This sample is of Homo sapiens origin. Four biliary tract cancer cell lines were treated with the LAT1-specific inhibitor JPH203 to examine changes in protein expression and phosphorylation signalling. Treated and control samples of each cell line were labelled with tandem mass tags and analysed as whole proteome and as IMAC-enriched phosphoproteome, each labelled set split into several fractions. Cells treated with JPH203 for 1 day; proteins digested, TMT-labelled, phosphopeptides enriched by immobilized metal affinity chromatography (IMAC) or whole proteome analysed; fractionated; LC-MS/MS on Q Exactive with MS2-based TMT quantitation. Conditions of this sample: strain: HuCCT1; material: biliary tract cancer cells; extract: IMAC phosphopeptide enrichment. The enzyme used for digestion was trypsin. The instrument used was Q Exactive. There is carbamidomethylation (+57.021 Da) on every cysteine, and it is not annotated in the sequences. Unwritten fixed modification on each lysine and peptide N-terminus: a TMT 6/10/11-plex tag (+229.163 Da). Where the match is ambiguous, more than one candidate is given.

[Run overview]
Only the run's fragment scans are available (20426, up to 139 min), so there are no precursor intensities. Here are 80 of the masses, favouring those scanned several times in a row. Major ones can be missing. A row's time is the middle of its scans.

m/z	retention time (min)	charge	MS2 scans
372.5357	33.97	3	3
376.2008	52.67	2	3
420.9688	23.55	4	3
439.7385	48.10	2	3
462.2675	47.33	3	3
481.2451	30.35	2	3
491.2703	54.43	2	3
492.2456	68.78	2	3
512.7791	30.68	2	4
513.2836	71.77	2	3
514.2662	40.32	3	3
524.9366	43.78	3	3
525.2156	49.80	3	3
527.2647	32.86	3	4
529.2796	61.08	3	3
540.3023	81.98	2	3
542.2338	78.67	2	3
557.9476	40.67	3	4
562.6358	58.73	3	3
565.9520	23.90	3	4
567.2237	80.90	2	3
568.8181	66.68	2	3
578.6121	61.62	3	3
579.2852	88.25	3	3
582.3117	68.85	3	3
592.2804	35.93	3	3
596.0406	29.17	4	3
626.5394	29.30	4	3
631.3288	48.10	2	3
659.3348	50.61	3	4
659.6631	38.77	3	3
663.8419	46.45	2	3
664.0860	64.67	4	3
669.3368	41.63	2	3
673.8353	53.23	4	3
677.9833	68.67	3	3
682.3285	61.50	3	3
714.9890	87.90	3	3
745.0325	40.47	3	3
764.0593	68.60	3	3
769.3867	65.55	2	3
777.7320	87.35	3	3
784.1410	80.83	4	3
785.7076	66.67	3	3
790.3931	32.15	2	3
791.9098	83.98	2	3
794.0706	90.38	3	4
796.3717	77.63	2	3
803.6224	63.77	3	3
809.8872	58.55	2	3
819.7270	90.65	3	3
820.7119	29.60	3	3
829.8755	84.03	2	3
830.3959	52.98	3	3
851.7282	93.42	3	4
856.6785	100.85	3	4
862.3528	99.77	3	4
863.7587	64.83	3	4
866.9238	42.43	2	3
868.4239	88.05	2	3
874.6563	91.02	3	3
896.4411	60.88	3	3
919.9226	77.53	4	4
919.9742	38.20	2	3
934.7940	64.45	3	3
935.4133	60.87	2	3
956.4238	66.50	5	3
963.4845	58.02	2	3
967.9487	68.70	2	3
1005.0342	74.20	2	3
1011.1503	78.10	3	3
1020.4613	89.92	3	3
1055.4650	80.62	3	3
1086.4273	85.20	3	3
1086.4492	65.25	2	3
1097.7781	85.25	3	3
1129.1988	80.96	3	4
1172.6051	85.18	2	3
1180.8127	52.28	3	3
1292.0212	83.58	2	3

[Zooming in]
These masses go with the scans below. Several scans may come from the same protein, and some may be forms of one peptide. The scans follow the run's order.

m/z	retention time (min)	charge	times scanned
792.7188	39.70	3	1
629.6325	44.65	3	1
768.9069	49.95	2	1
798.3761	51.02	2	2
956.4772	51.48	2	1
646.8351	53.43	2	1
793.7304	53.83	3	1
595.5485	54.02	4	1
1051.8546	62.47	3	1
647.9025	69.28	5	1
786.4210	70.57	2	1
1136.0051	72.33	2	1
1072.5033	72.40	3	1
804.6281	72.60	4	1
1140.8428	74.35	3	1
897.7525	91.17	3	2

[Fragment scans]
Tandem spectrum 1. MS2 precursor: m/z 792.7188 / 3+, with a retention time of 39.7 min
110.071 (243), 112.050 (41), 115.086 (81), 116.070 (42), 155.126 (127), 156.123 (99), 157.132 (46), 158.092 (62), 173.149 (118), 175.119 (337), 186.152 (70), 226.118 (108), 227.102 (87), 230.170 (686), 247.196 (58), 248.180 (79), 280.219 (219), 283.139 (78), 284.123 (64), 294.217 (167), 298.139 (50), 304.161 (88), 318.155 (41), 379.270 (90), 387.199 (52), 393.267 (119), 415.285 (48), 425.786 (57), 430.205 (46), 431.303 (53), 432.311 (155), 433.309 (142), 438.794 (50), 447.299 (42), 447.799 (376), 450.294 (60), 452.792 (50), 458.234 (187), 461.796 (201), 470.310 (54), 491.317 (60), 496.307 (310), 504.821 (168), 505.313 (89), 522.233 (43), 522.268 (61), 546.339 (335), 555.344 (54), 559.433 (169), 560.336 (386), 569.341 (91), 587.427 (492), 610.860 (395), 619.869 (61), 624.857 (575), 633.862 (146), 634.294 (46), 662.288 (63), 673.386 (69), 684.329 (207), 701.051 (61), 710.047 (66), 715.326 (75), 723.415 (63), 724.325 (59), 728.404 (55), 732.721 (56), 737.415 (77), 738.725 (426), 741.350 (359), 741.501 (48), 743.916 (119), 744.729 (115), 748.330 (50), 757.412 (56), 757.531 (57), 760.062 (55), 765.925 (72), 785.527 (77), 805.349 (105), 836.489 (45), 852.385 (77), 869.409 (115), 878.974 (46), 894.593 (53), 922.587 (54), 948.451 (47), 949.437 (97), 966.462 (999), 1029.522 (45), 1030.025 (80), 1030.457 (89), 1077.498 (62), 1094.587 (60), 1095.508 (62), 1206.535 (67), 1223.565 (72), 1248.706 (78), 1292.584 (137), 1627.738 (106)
Potential peptides:
1. KPTHS[Phospho]QEPQGPEAM[Oxidation]ER [99%]
What each peak is: {"H immonium": 110.071, "y1-NH3": 158.092, "y1": 175.119, "whole tag": 230.170, "int. PQG": 283.139, "int. GPE": 284.123, "b1++": 294.217, "int. PEA": 298.139, "y2": 304.161, "y3-CH4SO": 387.199, "b3++": 393.267, "b4-H2O++": 452.792, "y4-CH4SO": 458.234, "b4++": 461.796, "b5-H3PO4++": 496.307, "y4": 522.233, "a1": 559.433, "b6-H3PO4++": 560.336, "b1": 587.427, "b7-H3PO4++": 624.857, "b8-H3PO4++": 673.386, "y6-CH4SO": 684.329, "b9-H3PO4++": 737.415, "y7-CH4SO": 741.350, "y6": 748.330, "a3": 757.531, "parent-H3PO4+++": 760.062, "b10-H3PO4++": 765.925, "b3": 785.527, "y7": 805.349, "y8-CH4SO": 869.409, "b12-H3PO4++": 878.974, "a4": 894.593, "b4": 922.587, "y9-CH4SO": 966.462, "y9": 1030.457, "y10-CH4SO": 1095.508, "y11-CH4SO": 1223.565, "b7-H3PO4": 1248.706}

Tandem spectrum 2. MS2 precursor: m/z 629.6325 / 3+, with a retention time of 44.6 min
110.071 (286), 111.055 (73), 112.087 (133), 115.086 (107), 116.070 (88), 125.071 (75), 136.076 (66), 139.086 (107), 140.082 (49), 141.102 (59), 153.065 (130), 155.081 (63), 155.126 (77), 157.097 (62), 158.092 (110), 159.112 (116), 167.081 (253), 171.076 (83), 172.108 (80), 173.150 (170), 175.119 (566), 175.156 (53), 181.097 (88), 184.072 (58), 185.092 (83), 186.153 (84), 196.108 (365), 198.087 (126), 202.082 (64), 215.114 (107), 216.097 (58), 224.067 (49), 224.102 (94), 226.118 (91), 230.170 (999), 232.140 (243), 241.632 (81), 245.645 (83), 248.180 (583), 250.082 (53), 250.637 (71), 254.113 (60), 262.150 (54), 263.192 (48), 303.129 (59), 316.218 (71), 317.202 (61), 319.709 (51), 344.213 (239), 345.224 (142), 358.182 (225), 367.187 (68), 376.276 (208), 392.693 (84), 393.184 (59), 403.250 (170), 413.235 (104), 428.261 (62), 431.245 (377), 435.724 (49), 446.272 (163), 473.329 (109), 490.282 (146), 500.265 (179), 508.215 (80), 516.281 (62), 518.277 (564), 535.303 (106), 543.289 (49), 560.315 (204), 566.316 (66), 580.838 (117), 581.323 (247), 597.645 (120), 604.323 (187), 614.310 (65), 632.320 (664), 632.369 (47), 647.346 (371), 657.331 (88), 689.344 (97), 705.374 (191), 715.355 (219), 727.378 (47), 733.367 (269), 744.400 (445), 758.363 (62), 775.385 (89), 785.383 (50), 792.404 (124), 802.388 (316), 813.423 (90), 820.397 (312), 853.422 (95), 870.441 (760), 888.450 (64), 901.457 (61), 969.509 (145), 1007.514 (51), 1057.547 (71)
Potential peptides:
1. NSSNTSVGS[Phospho]PSNTIGR [99%]
What each peak is: {"R-NH3 immonium": 112.087, "int. VG": 157.097, "y1-NH3": 158.092, "int. PS-H2O": 167.081, "y1": 175.119, "int. SN-H2O": 184.072, "int. PS": 185.092, "int. NT-H2O": 198.087, "int. SN": 202.082, "y2-NH3": 215.114, "int. NT": 216.097, "whole tag": 230.170, "y2": 232.140, "int. SNT": 303.129, "a1": 316.218, "b1": 344.213, "y3": 345.224, "a2": 403.250, "b2-H2O": 413.235, "y4-H2O": 428.261, "b2": 431.245, "y9-H3PO4++": 435.724, "y4": 446.272, "a3": 490.282, "b3-H2O": 500.265, "b3": 518.277, "y5-NH3": 543.289, "y5": 560.315, "a4": 604.323, "b4-H2O": 614.310, "b4": 632.320, "y6": 647.346, "a5": 705.374, "b5-H2O": 715.355, "y7-NH3": 727.378, "b5": 733.367, "y7": 744.400, "a6": 792.404, "b6-H2O": 802.388, "y8-H3PO4": 813.423, "b6": 820.397, "y9-H3PO4": 870.441, "b7-H2O": 901.457, "y10-H3PO4": 969.509}

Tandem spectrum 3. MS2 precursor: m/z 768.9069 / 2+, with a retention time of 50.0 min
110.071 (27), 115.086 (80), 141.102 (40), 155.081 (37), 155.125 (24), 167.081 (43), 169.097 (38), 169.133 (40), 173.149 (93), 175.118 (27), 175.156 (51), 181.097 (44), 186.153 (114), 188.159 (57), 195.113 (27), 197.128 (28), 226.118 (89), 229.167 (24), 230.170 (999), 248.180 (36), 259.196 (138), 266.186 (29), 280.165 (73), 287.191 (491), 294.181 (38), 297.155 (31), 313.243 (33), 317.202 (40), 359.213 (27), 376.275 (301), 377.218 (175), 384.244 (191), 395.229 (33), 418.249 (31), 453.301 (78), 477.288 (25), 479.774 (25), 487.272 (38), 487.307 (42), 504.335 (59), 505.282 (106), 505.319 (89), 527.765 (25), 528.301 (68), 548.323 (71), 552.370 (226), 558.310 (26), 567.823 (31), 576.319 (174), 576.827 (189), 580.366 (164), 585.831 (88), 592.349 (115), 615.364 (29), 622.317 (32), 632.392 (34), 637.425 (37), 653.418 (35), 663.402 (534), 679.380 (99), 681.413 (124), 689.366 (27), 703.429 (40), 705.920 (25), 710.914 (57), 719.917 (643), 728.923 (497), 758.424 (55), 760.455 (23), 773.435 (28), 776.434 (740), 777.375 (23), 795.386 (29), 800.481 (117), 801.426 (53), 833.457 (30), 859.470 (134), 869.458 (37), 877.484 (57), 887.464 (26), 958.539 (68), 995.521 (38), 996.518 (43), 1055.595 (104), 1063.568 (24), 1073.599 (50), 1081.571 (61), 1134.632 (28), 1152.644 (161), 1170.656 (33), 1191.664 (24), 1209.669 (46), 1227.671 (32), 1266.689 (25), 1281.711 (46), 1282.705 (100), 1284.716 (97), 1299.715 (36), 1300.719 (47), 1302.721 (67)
Potential peptides:
1. GPPVT[Phospho]PSSEK [99%]
What each peak is: {"int. PV-CO": 169.133, "int. PP": 195.113, "int. PV": 197.128, "whole tag": 230.170, "a1": 259.196, "b1": 287.191, "int. PPV": 294.181, "y1": 376.275, "b2": 384.244, "a3": 453.301, "y7-H3PO4++": 479.774, "y2-H2O": 487.307, "y2": 505.319, "y8-H3PO4++": 528.301, "a4": 552.370, "y9-H3PO4++": 576.827, "b4": 580.366, "y3": 592.349, "b5-H3PO4": 663.402, "y4": 679.380, "parent-H3PO4++": 719.917, "y5-H2O": 758.424, "b6-H3PO4": 760.455, "y5": 776.434, "y6-H3PO4": 859.470, "y7-H3PO4": 958.539, "y8-H3PO4": 1055.595, "b9-H3PO4": 1063.568, "y9-H3PO4": 1152.644}

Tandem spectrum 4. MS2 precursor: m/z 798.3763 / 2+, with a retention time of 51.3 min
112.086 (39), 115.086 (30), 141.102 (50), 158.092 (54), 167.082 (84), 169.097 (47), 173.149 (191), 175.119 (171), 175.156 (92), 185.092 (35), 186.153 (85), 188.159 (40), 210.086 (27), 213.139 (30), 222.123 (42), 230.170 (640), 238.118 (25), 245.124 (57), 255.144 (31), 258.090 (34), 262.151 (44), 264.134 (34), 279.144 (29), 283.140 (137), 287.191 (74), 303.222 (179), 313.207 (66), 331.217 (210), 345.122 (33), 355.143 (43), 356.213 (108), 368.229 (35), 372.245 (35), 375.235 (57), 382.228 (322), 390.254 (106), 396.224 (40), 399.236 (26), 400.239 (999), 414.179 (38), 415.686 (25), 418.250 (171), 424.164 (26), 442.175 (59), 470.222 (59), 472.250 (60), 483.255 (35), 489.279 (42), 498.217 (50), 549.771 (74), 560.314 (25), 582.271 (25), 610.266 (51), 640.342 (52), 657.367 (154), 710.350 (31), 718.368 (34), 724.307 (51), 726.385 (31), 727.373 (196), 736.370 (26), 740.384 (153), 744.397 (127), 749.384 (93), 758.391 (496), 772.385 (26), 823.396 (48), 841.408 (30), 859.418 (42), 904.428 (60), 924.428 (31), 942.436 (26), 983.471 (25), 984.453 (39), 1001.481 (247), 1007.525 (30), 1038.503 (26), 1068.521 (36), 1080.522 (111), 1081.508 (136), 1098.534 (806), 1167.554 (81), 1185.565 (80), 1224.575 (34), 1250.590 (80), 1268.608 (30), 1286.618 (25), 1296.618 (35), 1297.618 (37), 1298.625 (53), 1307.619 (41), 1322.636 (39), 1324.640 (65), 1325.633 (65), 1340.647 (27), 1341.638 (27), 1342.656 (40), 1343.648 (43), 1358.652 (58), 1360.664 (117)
Potential peptides:
1. TS[Phospho]PPCSPANLSR [98%]
What each peak is: {"R-NH3 immonium": 112.086, "int. PA-CO": 141.102, "y1-NH3": 158.092, "int. SP-H2O": 167.082, "int. PA": 169.097, "y1": 175.119, "int. SP": 185.092, "whole tag": 230.170, "y2-NH3": 245.124, "int. PC": 258.090, "y2": 262.151, "int. PAN": 283.140, "a1": 303.222, "b1": 331.217, "int. PCS": 345.122, "int. PPC": 355.143, "y3": 375.235, "int. PANL": 396.224, "b2-H3PO4": 400.239, "int. PPCS": 442.175, "a2": 470.222, "y4-NH3": 472.250, "int. PANLS": 483.255, "y4": 489.279, "b2": 498.217, "y10++": 549.771, "y5": 560.314, "int. PPCSPA": 610.266, "y6-NH3": 640.342, "y6": 657.367, "y7-H2O": 726.385, "y7-NH3": 727.373, "y7": 744.397, "parent-H3PO4++": 749.384, "b6-H3PO4": 841.408, "y8": 904.428, "y9-H2O": 983.471, "y9-NH3": 984.453, "y9": 1001.481, "y10-H2O": 1080.522, "y10-NH3": 1081.508, "y10": 1098.534, "y11-H3PO4": 1167.554}

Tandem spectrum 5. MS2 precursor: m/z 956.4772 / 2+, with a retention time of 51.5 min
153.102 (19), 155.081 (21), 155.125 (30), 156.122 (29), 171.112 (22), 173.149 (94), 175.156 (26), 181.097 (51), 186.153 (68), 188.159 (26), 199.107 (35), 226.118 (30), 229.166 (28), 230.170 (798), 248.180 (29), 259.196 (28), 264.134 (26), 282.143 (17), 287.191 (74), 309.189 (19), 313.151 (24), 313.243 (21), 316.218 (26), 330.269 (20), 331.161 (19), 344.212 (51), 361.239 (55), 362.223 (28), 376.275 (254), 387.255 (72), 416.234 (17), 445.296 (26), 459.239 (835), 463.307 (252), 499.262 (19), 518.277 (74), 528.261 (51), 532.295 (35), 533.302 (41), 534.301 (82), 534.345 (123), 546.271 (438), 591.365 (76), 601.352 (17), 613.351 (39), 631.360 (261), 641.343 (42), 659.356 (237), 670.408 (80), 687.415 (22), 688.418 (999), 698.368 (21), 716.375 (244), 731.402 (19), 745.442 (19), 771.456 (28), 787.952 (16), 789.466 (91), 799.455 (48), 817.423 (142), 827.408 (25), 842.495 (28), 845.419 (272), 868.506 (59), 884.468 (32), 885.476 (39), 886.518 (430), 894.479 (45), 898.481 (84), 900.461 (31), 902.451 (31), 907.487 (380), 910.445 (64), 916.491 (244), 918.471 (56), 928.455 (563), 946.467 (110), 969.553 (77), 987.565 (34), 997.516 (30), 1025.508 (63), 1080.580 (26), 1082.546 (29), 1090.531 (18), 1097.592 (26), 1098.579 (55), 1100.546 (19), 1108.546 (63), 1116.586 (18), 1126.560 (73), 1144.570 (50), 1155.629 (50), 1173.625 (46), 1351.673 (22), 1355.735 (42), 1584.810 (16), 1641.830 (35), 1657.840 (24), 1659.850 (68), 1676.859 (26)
Potential peptides:
1. GGDSIGET[Phospho]PTPGASK [99%]
What each peak is: {"int. PG": 155.081, "int. IG": 171.112, "int. PT-H2O": 181.097, "int. PT": 199.107, "int. PGA": 226.118, "whole tag": 230.170, "a1": 259.196, "b1": 287.191, "int. PGAS": 313.151, "a2": 316.218, "b2": 344.212, "y1": 376.275, "y2-H2O": 445.296, "b3": 459.239, "y2": 463.307, "a4": 518.277, "b4-H2O": 528.261, "y3": 534.345, "b4": 546.271, "y4": 591.365, "a5": 631.360, "b5-H2O": 641.343, "b5": 659.356, "y5-H2O": 670.408, "y5": 688.418, "b6-H2O": 698.368, "b6": 716.375, "y6-H2O": 771.456, "y6": 789.466, "a7": 817.423, "b7-H2O": 827.408, "b7": 845.419, "y7-H2O": 868.506, "y7": 886.518, "parent-H3PO4++": 907.487, "b8-H3PO4": 928.455, "y8-H3PO4": 969.553, "b9-H3PO4": 1025.508, "b10-H3PO4": 1126.560, "y10-H3PO4": 1155.629, "b13-H3PO4": 1351.673, "y12-H3PO4": 1355.735}

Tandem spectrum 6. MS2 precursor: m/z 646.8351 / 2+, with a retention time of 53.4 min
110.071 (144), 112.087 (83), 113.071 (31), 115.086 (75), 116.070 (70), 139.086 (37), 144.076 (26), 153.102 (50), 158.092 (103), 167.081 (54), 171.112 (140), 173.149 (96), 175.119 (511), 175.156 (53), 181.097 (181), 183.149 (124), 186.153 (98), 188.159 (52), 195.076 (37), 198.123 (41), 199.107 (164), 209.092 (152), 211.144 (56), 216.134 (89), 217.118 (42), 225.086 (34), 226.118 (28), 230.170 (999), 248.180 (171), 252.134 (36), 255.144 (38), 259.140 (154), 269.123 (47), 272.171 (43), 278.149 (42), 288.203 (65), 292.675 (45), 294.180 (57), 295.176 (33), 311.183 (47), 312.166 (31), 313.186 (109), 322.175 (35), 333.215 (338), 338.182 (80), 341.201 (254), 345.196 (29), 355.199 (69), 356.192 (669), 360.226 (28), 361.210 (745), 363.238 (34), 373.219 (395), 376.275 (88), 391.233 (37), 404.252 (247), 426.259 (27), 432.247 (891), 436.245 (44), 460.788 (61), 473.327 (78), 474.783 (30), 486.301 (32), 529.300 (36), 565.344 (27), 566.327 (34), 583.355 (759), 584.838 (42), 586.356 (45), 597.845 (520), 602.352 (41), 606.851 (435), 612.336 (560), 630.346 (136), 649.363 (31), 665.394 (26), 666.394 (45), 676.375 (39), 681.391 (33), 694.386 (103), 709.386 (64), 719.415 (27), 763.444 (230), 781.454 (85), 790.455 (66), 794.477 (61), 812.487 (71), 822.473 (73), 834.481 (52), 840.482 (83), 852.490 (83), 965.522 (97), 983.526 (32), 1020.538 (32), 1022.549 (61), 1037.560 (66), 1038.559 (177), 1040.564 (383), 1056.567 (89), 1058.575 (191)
Potential peptides:
1. MAPT[Phospho]PIPTR [99%]
What each peak is: {"R-NH3 immonium": 112.087, "y1-NH3": 158.092, "int. PT-CO": 171.112, "y1": 175.119, "int. PT-H2O": 181.097, "int. PI-CO": 183.149, "int. PT": 199.107, "int. PI": 211.144, "whole tag": 230.170, "y2-NH3": 259.140, "a1": 333.215, "y3-NH3": 356.192, "b1": 361.210, "y3": 373.219, "a2": 404.252, "b2": 432.247, "y4": 486.301, "b3": 529.300, "y5-H2O": 565.344, "y5-NH3": 566.327, "y5": 583.355, "parent-H3PO4++": 597.845, "b4-H3PO4": 612.336, "y6-H3PO4": 666.394, "b5-H3PO4": 709.386, "y7-H3PO4": 763.444, "b6-H3PO4": 822.473, "y8-H3PO4": 834.481}

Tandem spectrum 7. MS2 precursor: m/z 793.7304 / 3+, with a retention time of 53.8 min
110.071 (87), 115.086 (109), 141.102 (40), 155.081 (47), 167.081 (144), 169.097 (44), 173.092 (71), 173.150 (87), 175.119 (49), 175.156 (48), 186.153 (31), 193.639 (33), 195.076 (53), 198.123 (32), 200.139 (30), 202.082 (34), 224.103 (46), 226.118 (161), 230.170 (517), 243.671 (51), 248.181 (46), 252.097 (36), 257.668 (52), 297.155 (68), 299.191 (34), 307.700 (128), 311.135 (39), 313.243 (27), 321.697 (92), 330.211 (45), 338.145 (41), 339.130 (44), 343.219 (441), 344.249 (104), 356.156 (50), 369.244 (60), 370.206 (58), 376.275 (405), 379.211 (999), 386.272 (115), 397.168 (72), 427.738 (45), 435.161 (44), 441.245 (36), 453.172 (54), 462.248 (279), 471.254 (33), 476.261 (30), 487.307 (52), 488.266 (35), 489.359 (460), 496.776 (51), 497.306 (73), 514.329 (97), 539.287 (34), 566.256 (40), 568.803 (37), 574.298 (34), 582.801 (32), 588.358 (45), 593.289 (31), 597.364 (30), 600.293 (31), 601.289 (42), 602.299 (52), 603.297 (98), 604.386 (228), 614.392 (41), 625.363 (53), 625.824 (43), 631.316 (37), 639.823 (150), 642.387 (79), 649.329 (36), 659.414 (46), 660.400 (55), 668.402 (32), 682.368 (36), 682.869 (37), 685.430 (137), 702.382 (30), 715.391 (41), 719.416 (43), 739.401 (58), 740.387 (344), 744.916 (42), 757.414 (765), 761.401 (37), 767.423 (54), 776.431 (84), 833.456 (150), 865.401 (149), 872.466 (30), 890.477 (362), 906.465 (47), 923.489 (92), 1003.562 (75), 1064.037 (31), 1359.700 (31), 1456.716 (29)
Potential peptides:
1. RQQDPS[Phospho]PGSNLGGGDDLK [98%]
What each peak is: {"int. PG": 155.081, "b1++": 193.639, "int. SN": 202.082, "whole tag": 230.170, "b2++": 257.668, "b3++": 321.697, "int. PGSN": 356.156, "b4-H2O++": 370.206, "y1": 376.275, "b4++": 379.211, "b1": 386.272, "b5++": 427.738, "b6-H3PO4++": 462.248, "y2": 489.359, "b2-NH3": 497.306, "b2": 514.329, "b8-H3PO4++": 539.287, "b9-H3PO4++": 582.801, "y3": 604.386, "a3": 614.392, "b3-NH3": 625.363, "b10-H3PO4++": 639.823, "b3": 642.387, "y4-NH3": 702.382, "y4": 719.416, "b4-H2O": 739.401, "b4-NH3": 740.387, "b4": 757.414, "y5": 776.431, "y6": 833.456, "y7-H2O": 872.466, "y7": 890.477, "b6-H3PO4": 923.489, "y8": 1003.562}

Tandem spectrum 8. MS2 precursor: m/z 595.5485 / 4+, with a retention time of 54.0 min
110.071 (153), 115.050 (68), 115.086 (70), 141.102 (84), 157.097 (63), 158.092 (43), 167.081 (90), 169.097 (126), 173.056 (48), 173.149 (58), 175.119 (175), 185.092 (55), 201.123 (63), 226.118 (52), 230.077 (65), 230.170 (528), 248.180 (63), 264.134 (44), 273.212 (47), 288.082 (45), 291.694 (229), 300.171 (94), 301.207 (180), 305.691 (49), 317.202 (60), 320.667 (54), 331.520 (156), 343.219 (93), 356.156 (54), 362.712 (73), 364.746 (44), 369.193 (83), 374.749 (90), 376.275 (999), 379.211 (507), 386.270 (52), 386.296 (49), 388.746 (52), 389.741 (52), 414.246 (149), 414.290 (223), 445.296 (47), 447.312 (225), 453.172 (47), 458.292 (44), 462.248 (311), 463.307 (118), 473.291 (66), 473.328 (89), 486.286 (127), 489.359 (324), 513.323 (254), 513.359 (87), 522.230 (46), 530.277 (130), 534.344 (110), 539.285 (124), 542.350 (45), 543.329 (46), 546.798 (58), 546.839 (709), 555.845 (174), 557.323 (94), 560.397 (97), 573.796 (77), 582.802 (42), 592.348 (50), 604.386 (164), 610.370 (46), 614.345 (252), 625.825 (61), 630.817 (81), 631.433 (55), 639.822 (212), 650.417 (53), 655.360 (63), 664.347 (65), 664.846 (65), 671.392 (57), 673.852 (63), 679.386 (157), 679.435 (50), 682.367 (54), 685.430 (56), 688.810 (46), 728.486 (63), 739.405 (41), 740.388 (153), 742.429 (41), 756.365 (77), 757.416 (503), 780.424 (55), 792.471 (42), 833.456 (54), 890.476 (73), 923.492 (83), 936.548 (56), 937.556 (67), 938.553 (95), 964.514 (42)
The same neutral mass as scan 7, in a different charge state and at about the same time. Shared peaks include that scan's b1, b4, b4++, y1, y2, y3, y6 and y7.
Potential peptides:
1. RQQDPS[Phospho]PGSNLGGGDDLK [99%]
What each peak is: {"int. GGD": 230.077, "whole tag": 230.170, "int. GDD": 288.082, "int. PGSN": 356.156, "y1": 376.275, "b4++": 379.211, "b1": 386.270, "b6-H3PO4++": 462.248, "y2": 489.359, "b8-H3PO4++": 539.285, "b9-H3PO4++": 582.802, "y3": 604.386, "b10-H3PO4++": 639.822, "b10++": 688.810, "b4-H2O": 739.405, "b4-NH3": 740.388, "b4": 757.416, "y6": 833.456, "y7": 890.476, "b6-H3PO4": 923.492}

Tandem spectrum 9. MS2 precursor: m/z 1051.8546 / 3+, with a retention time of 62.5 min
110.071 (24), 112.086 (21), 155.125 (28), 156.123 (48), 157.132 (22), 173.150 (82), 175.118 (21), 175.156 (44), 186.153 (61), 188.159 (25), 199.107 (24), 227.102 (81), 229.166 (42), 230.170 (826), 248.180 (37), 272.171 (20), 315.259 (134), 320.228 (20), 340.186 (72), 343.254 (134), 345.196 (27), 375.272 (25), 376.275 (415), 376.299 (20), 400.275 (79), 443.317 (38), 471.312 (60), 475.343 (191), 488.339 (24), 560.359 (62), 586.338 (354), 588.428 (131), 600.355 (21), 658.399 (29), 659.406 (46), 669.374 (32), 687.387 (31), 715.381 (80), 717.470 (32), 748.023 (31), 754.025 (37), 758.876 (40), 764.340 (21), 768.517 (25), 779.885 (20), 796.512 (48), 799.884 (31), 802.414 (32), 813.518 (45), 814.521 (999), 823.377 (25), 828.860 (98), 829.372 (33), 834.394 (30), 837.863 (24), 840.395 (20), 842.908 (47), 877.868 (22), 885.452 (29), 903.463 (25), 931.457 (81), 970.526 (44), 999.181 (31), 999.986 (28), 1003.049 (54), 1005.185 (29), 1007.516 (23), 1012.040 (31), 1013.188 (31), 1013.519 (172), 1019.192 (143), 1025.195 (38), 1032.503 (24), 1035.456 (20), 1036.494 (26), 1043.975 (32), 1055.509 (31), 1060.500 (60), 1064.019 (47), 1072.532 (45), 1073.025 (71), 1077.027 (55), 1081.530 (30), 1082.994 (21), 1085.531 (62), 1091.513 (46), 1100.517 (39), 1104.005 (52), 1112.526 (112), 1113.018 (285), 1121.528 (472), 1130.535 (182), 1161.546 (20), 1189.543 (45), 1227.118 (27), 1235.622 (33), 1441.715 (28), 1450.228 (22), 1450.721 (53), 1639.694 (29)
Potential peptides:
1. LGADESEEEGRRGS[Phospho]LSNAGDPEIVK [90%]
2. LGADESEEEGRRGSLS[Phospho]NAGDPEIVK [5%]
The fragments leave the site open.
What each peak is (top candidate): {"R-NH3 immonium": 112.086, "int. PE-CO": 199.107, "int. PE": 227.102, "whole tag": 230.170, "a1": 315.259, "int. PEI": 340.186, "b1": 343.254, "y1": 376.275, "b2": 400.275, "a3": 443.317, "b3": 471.312, "y2": 475.343, "b4": 586.338, "y3": 588.428, "a5": 687.387, "b5": 715.381, "y4": 717.470, "b12++": 779.885, "y5-H2O": 796.512, "b13-NH3++": 799.884, "b6": 802.414, "y5": 814.521, "b14-H3PO4++": 842.908, "a7": 903.463, "b7": 931.457, "b17-H3PO4++": 999.986, "parent-H3PO4+++": 1019.192, "a8": 1032.503, "b8": 1060.500, "b19-H3PO4++": 1064.019, "b19-H2O++": 1104.005, "b20-H3PO4++": 1121.528, "a9": 1161.546, "b9": 1189.543, "y21-H3PO4++": 1235.622}

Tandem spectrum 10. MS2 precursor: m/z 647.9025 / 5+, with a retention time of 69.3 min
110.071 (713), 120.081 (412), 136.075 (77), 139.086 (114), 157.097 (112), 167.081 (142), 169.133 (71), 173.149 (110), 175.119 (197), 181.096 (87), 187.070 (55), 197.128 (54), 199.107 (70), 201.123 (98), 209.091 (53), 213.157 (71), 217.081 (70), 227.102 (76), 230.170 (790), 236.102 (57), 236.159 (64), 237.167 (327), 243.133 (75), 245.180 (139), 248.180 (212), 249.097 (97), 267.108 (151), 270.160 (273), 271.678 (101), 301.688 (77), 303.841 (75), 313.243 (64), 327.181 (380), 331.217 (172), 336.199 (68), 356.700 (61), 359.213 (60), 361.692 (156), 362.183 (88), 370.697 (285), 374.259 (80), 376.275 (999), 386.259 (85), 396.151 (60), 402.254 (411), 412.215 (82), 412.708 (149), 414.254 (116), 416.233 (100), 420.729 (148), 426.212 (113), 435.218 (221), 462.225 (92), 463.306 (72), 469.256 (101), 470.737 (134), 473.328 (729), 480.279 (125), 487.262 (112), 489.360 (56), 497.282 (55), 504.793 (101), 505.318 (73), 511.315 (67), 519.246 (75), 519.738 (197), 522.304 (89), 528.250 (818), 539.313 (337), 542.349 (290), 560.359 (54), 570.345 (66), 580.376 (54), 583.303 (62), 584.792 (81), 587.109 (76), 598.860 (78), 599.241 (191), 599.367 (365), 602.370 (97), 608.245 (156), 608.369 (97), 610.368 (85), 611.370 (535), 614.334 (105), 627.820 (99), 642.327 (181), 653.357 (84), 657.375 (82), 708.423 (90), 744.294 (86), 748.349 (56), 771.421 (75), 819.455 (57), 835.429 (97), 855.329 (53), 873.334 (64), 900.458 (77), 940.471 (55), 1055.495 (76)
Potential peptides:
1. TAHNSEADLEESFNEHELEPSS[Phospho]PK [70%]
2. TAHNSEADLEES[Phospho]FNEHELEPSSPK [20%]
3. TAHNSEADLEESFNEHELEPS[Phospho]SPK [10%]
The fragments leave the site open.
What each peak is (top candidate): {"H immonium": 110.071, "F immonium": 120.081, "int. AD": 187.070, "int. EP-CO": 199.107, "int. EP-H2O": 209.091, "int. SE": 217.081, "int. EP": 227.102, "whole tag": 230.170, "y2++": 237.167, "int. LE": 243.133, "int. EH-H2O": 249.097, "int. EH": 267.108, "b3++": 270.160, "y3-H3PO4++": 271.678, "b4++": 327.181, "b1": 331.217, "b5-H2O++": 361.692, "b5-NH3++": 362.183, "b5++": 370.697, "a2": 374.259, "y1": 376.275, "int. EHE": 396.151, "b2": 402.254, "y5++": 412.708, "b6-H2O++": 426.212, "b6++": 435.218, "b7-NH3++": 462.225, "b7++": 470.737, "y2": 473.328, "a3": 511.315, "b8-H2O++": 519.246, "b8-NH3++": 519.738, "b8++": 528.250, "b3": 539.313, "y3-H3PO4": 542.349, "b9++": 584.792, "b4": 653.357, "b12-H2O++": 748.349, "b7": 940.471, "b8": 1055.495}

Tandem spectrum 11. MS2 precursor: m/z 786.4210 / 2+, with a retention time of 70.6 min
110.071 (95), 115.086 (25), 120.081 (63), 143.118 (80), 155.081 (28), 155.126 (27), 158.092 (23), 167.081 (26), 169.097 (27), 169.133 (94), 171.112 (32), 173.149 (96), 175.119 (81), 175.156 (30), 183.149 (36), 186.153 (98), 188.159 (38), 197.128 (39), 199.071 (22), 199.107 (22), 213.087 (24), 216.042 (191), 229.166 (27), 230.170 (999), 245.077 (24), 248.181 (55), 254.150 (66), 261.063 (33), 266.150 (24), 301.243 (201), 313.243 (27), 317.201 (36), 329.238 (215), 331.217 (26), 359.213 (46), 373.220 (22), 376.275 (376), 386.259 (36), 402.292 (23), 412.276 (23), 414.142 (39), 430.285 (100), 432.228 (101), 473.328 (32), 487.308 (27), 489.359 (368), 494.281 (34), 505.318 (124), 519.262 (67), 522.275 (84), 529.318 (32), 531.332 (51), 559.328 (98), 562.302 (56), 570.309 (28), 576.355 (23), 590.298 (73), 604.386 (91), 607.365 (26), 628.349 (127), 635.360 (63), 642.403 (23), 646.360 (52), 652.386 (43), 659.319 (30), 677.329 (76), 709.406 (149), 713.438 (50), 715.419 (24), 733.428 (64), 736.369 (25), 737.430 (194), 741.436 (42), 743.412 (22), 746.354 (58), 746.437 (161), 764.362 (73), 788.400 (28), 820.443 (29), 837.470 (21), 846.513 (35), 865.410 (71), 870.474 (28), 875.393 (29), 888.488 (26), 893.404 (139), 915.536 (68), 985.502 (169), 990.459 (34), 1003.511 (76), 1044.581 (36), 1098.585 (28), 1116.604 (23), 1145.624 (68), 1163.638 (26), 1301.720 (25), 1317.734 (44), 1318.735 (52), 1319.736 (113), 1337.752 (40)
Potential peptides:
1. VTES[Phospho]IEDIK [99%]
What each peak is: {"whole tag": 230.170, "a1": 301.243, "b1": 329.238, "y1": 376.275, "a2": 402.292, "b2-H2O": 412.276, "b2": 430.285, "y2": 489.359, "a3": 531.332, "b3": 559.328, "y3": 604.386, "b4-H3PO4": 628.349, "y4-H2O": 715.419, "y4": 733.428, "parent-H3PO4++": 737.430, "b5-H3PO4": 741.436, "y5": 846.513, "b6-H3PO4": 870.474, "y6-H3PO4": 915.536, "b7-H3PO4": 985.502, "y7-H3PO4": 1044.581, "b8-H3PO4": 1098.585, "y8-H3PO4": 1145.624}

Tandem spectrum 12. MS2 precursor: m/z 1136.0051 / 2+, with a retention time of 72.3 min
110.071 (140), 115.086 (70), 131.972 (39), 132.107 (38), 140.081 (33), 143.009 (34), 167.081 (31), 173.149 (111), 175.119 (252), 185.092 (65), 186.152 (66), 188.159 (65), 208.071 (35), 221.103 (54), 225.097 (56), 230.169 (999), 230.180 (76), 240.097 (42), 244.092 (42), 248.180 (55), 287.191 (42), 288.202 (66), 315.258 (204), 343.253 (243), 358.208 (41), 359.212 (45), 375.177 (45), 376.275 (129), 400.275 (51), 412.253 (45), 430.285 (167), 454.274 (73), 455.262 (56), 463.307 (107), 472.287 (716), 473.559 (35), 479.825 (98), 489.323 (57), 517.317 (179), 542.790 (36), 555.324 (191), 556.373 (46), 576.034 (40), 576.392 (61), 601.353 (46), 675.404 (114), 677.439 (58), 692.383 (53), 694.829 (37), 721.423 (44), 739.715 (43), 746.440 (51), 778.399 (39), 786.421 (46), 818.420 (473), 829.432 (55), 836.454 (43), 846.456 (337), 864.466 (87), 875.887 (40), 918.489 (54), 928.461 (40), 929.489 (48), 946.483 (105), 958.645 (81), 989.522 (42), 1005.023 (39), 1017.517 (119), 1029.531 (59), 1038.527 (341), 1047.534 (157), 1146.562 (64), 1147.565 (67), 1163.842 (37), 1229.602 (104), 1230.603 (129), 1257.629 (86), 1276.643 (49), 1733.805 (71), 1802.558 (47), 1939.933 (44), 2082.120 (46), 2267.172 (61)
Potential peptides:
1. LSSWDQAET[Phospho]PGHT[Phospho]PSLR [99%]
What each peak is: {"H immonium": 110.071, "int. PS-H2O": 167.081, "y1": 175.119, "int. PS": 185.092, "whole tag": 230.169, "int. DQ": 244.092, "y2": 288.202, "a1": 315.258, "b1": 343.253, "y3-NH3": 358.208, "b2": 430.285, "y4-H2O": 454.274, "y4-NH3": 455.262, "y4": 472.287, "a3": 489.323, "b3": 517.317, "y5-H3PO4": 555.324, "y6-H3PO4": 692.383, "b5": 818.420, "y8-H3PO4": 846.456, "a6": 918.489, "b6": 946.483, "a7": 989.522, "b7": 1017.517, "b8": 1146.562, "b8 13C": 1147.565, "b9-H3PO4": 1229.602, "b9-H3PO4 13C": 1230.603}

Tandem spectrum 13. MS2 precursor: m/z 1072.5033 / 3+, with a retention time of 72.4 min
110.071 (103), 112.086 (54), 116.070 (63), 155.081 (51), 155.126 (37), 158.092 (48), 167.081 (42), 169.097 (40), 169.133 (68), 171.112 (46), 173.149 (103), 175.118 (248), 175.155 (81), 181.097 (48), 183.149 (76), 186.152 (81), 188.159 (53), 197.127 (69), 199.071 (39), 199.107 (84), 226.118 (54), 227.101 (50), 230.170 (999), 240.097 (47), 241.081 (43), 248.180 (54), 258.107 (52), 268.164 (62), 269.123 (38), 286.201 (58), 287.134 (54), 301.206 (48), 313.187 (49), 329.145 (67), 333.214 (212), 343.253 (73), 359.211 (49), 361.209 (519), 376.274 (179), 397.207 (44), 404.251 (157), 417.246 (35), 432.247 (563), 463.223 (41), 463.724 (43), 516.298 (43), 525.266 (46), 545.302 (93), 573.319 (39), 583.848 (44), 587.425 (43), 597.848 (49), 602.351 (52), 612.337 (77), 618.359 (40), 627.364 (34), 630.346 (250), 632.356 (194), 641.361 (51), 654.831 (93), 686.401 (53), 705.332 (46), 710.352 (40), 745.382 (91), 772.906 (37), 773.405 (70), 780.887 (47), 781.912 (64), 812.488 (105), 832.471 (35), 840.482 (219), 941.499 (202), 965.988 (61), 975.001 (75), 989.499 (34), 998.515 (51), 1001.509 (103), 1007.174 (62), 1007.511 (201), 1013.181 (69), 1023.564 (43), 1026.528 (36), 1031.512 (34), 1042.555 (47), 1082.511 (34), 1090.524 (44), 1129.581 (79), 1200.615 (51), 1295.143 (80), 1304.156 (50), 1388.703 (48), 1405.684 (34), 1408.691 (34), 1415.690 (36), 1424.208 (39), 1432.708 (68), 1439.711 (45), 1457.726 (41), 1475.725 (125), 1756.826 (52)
Relative to scan 6, the neutral mass is about 1922.83 Da heavier. Shared peaks include that scan's b1, b2 and y1.
Potential peptides:
1. MAPTPIPTRS[Phospho]PSDS[Phospho]STASTPVAEQIER [60%]
2. MAPTPIPTRS[Phospho]PS[Phospho]DSSTASTPVAEQIER [20%]
3. MAPTPIPTRS[Phospho]PSDSST[Phospho]ASTPVAEQIER [5%]
4. MAPTPIPTRS[Phospho]PSDSS[Phospho]TASTPVAEQIER [5%]
The fragments leave the site open.
What each peak is (top candidate): {"R-NH3 immonium": 112.086, "y1-NH3": 158.092, "y1": 175.118, "whole tag": 230.170, "int. PVA": 268.164, "y2-NH3": 287.134, "int. AEQ": 329.145, "a1": 333.214, "b1": 361.209, "int. PVAE": 397.207, "a2": 404.251, "y3": 417.246, "b2": 432.247, "int. PVAEQ": 525.266, "y4": 545.302, "b9++": 597.848, "a4": 602.351, "b4-H2O": 612.337, "b4": 630.346, "b10-H3PO4++": 632.356, "y6": 745.382, "b13-H3PO4++": 781.912, "a6": 812.488, "b6": 840.482, "y8": 941.499, "y9": 1042.555, "y10": 1129.581, "y11": 1200.615, "y13": 1388.703, "y14-H3PO4": 1457.726, "y17-H3PO4": 1756.826}

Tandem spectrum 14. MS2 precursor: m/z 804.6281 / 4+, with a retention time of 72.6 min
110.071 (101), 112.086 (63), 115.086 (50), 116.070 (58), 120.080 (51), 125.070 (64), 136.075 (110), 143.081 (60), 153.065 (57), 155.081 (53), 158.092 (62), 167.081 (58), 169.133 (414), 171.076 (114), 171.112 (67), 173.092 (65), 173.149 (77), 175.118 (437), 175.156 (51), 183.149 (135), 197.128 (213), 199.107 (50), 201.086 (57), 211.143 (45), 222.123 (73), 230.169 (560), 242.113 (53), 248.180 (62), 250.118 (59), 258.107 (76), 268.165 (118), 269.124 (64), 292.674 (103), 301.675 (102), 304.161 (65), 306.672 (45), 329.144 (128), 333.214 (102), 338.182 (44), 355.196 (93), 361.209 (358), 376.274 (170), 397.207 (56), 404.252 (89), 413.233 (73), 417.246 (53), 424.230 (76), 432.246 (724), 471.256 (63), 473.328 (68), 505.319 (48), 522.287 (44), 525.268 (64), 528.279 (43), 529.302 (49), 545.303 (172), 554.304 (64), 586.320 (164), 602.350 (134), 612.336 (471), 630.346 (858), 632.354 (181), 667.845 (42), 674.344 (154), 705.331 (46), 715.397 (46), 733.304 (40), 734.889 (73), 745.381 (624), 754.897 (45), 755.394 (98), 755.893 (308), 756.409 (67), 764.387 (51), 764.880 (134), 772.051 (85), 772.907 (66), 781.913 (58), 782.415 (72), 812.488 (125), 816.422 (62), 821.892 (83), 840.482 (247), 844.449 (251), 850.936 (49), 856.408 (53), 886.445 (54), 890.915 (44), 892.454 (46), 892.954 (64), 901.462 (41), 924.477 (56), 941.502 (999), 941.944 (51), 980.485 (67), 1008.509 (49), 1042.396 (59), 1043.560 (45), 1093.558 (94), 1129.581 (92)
Potential peptides:
1. MAPTPIPTRS[Phospho]PS[Phospho]DSSTASTPVAEQIER [30%]
2. MAPTPIPTRS[Phospho]PSDSS[Phospho]TASTPVAEQIER [15%]
3. MAPTPIPTRS[Phospho]PSDS[Phospho]STASTPVAEQIER [15%]
4. MAPTPIPTRS[Phospho]PSDSST[Phospho]ASTPVAEQIER [15%]
The fragments leave the site open.
What each peak is (top candidate): {"R-NH3 immonium": 112.086, "int. TA-H2O": 155.081, "y1-NH3": 158.092, "int. PV-CO": 169.133, "int. VA": 171.112, "int. TA": 173.092, "y1": 175.118, "int. PI-CO": 183.149, "int. PV": 197.128, "int. PT": 199.107, "int. AE": 201.086, "int. PI": 211.143, "whole tag": 230.169, "int. EQ": 258.107, "int. PVA": 268.165, "y2": 304.161, "int. AEQ": 329.144, "a1": 333.214, "b1": 361.209, "int. PVAE": 397.207, "a2": 404.252, "y3": 417.246, "b2": 432.246, "y8++": 471.256, "int. PVAEQ": 525.268, "y4-NH3": 528.279, "b3": 529.302, "y4": 545.303, "a4": 602.350, "b4-H2O": 612.336, "b4": 630.346, "b10-H3PO4++": 632.354, "y5": 674.344, "y6": 745.381, "b12-H3PO4++": 764.387, "a6": 812.488, "b13-H3PO4++": 821.892, "b6": 840.482, "y7": 844.449, "y8-NH3": 924.477, "y8": 941.502, "y10": 1129.581}

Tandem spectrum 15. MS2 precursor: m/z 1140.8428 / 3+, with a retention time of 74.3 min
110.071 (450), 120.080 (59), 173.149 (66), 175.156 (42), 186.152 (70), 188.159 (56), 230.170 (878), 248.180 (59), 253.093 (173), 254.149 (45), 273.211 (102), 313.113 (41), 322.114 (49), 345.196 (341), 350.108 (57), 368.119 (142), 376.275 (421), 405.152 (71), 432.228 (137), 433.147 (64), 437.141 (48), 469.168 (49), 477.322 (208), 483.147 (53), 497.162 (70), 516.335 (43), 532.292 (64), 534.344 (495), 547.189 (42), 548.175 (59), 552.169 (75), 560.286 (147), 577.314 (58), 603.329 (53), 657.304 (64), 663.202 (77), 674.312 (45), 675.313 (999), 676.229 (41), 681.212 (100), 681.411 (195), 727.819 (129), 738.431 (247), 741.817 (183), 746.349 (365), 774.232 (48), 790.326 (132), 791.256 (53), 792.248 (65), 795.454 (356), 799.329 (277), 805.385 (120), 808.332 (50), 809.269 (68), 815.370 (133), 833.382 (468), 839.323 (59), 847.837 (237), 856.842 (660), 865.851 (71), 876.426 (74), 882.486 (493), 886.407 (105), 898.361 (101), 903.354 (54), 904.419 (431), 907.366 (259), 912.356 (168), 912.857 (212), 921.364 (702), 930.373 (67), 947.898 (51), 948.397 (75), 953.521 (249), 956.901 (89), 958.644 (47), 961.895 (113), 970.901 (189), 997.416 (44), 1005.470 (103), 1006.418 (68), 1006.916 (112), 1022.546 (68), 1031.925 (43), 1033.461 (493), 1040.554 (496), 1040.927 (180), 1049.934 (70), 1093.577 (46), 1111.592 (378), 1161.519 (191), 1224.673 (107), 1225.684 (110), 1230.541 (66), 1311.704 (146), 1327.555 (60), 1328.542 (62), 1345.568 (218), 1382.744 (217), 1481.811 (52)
Potential peptides:
1. DSQDASAEQS[Phospho]DHDDEVASLASASGGFGTK [99%]
What each peak is: {"H immonium": 110.071, "F immonium": 120.080, "whole tag": 230.170, "int. DH": 253.093, "b1": 345.196, "int. DHD": 368.119, "y1": 376.275, "b2": 432.228, "y2": 477.322, "int. DHDD": 483.147, "int. HDDE": 497.162, "y3-H2O": 516.335, "a3": 532.292, "y3": 534.344, "b3": 560.286, "b4-H2O": 657.304, "b4": 675.313, "y4": 681.411, "y5": 738.431, "b12-H3PO4++": 741.817, "b5": 746.349, "y6": 795.454, "b13-H3PO4++": 799.329, "a6": 805.385, "b6-H2O": 815.370, "b6": 833.382, "b14-H3PO4++": 856.842, "a7": 876.426, "y7": 882.486, "b7-H2O": 886.407, "b7": 904.419, "b15-H3PO4++": 921.364, "y8": 953.521, "b16-H3PO4++": 970.901, "a8": 1005.470, "b17-H3PO4++": 1006.418, "b17-H3PO4++ 13C": 1006.916, "y9-H2O": 1022.546, "b8": 1033.461, "y9": 1040.554, "b18-H3PO4++": 1049.934, "y10-H2O": 1093.577, "y10": 1111.592, "b9": 1161.519, "y11": 1224.673, "y11 13C": 1225.684, "b10-H3PO4": 1230.541, "y12": 1311.704, "b11-H3PO4": 1345.568, "y13": 1382.744, "y14": 1481.811}

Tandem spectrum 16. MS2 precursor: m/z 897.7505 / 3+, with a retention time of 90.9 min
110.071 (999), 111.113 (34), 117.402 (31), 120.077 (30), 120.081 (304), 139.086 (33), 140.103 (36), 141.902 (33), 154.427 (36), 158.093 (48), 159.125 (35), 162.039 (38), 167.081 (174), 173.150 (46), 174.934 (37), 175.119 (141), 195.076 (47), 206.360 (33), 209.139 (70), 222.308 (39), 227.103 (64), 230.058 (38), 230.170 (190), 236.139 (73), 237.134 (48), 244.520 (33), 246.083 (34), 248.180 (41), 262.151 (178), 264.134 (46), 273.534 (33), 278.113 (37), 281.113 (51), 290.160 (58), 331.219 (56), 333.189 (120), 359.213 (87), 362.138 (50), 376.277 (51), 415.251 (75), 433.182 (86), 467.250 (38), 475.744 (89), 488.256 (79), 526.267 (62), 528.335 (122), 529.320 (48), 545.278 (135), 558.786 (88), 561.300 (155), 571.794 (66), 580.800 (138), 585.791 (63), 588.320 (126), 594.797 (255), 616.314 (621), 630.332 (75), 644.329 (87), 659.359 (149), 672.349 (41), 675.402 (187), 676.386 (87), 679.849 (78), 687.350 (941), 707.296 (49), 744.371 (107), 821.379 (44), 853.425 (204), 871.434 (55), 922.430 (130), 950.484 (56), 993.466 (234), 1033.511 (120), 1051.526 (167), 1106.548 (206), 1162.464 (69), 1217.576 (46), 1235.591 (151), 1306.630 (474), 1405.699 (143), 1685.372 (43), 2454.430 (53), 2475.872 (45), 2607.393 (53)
Potential peptides:
1. EEGAAPS[Phospho]PTHVAELATMEVESAR [70%]
2. EEGAAPSPT[Phospho]HVAELATMEVESAR [20%]
The fragments leave the site open.
What each peak is (top candidate): {"H immonium": 110.071, "y1-NH3": 158.093, "y1": 175.119, "int. HV-CO": 209.139, "whole tag": 230.170, "int. HV": 237.134, "a1": 331.219, "y3": 333.189, "b1": 359.213, "int. TME": 362.138, "b2": 488.256, "b3": 545.278, "y5": 561.300, "a4": 588.320, "b10-H3PO4++": 594.797, "b4": 616.314, "b11-H3PO4++": 644.329, "a5": 659.359, "b12-H3PO4++": 679.849, "b5": 687.350, "b13-H3PO4++": 744.371, "y7": 821.379, "b7-H3PO4": 853.425, "y8": 922.430, "b8-H3PO4": 950.484, "y9": 993.466, "b9-H3PO4": 1051.526, "y10": 1106.548, "y11-H2O": 1217.576, "y11": 1235.591, "y12": 1306.630, "y13": 1405.699}

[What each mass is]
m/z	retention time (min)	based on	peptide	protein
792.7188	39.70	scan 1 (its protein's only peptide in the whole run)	KPTHS[Phospho]QEPQGPEAM[Oxidation]ER	POLR1A (rests on one peptide)
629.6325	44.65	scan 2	NSSNTSVGS[Phospho]PSNTIGR	CLASP1
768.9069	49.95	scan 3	GPPVT[Phospho]PSSEK	CLASP1
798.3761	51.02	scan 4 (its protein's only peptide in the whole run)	TS[Phospho]PPCSPANLSR	PCYT1A (rests on one peptide)
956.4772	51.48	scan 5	GGDSIGET[Phospho]PTPGASK	SF3B1
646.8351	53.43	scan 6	MAPT[Phospho]PIPTR	DBN1
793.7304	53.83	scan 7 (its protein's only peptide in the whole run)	RQQDPS[Phospho]PGSNLGGGDDLK	CBFB (rests on one peptide)
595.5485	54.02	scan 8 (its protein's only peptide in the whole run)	RQQDPS[Phospho]PGSNLGGGDDLK	CBFB (rests on one peptide)
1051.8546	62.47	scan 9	LGADESEEEGRRGS[Phospho]LSNAGDPEIVK (site uncertain)	NRDC
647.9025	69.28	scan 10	TAHNSEADLEESFNEHELEPSS[Phospho]PK (site uncertain)	PHF6
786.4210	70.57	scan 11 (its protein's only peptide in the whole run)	VTES[Phospho]IEDIK	ZMYM4 (rests on one peptide)
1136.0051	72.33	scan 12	LSSWDQAET[Phospho]PGHT[Phospho]PSLR	SF3B1
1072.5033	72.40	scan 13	MAPTPIPTRS[Phospho]PSDS[Phospho]STASTPVAEQIER (site uncertain)	DBN1
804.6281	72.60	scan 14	MAPTPIPTRS[Phospho]PS[Phospho]DSSTASTPVAEQIER (only a guess)	DBN1, if the peptide is right
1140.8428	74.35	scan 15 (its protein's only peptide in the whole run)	DSQDASAEQS[Phospho]DHDDEVASLASASGGFGTK	EDC4 (rests on one peptide)
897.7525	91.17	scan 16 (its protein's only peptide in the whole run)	EEGAAPS[Phospho]PTHVAELATMEVESAR (site uncertain)	SNX15 (rests on one peptide)

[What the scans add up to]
- Scans 2 and 3: 2 peptides of CLIP-associating protein 1 (CLASP1, Q7Z460). These scans cover residues 707-716 and 1083-1098 of its 1538 residues.
- Scans 5 and 12: 2 peptides of Splicing factor 3B subunit 1 (SF3B1, O75533). These scans cover residues 215-231 and 319-333 of its 1304 residues.
- Scans 6 and 13: 2 peptides of Drebrin (DBN1, Q16643). These scans cover residues 328-354 of its 649 residues. Scan 14 may belong here too.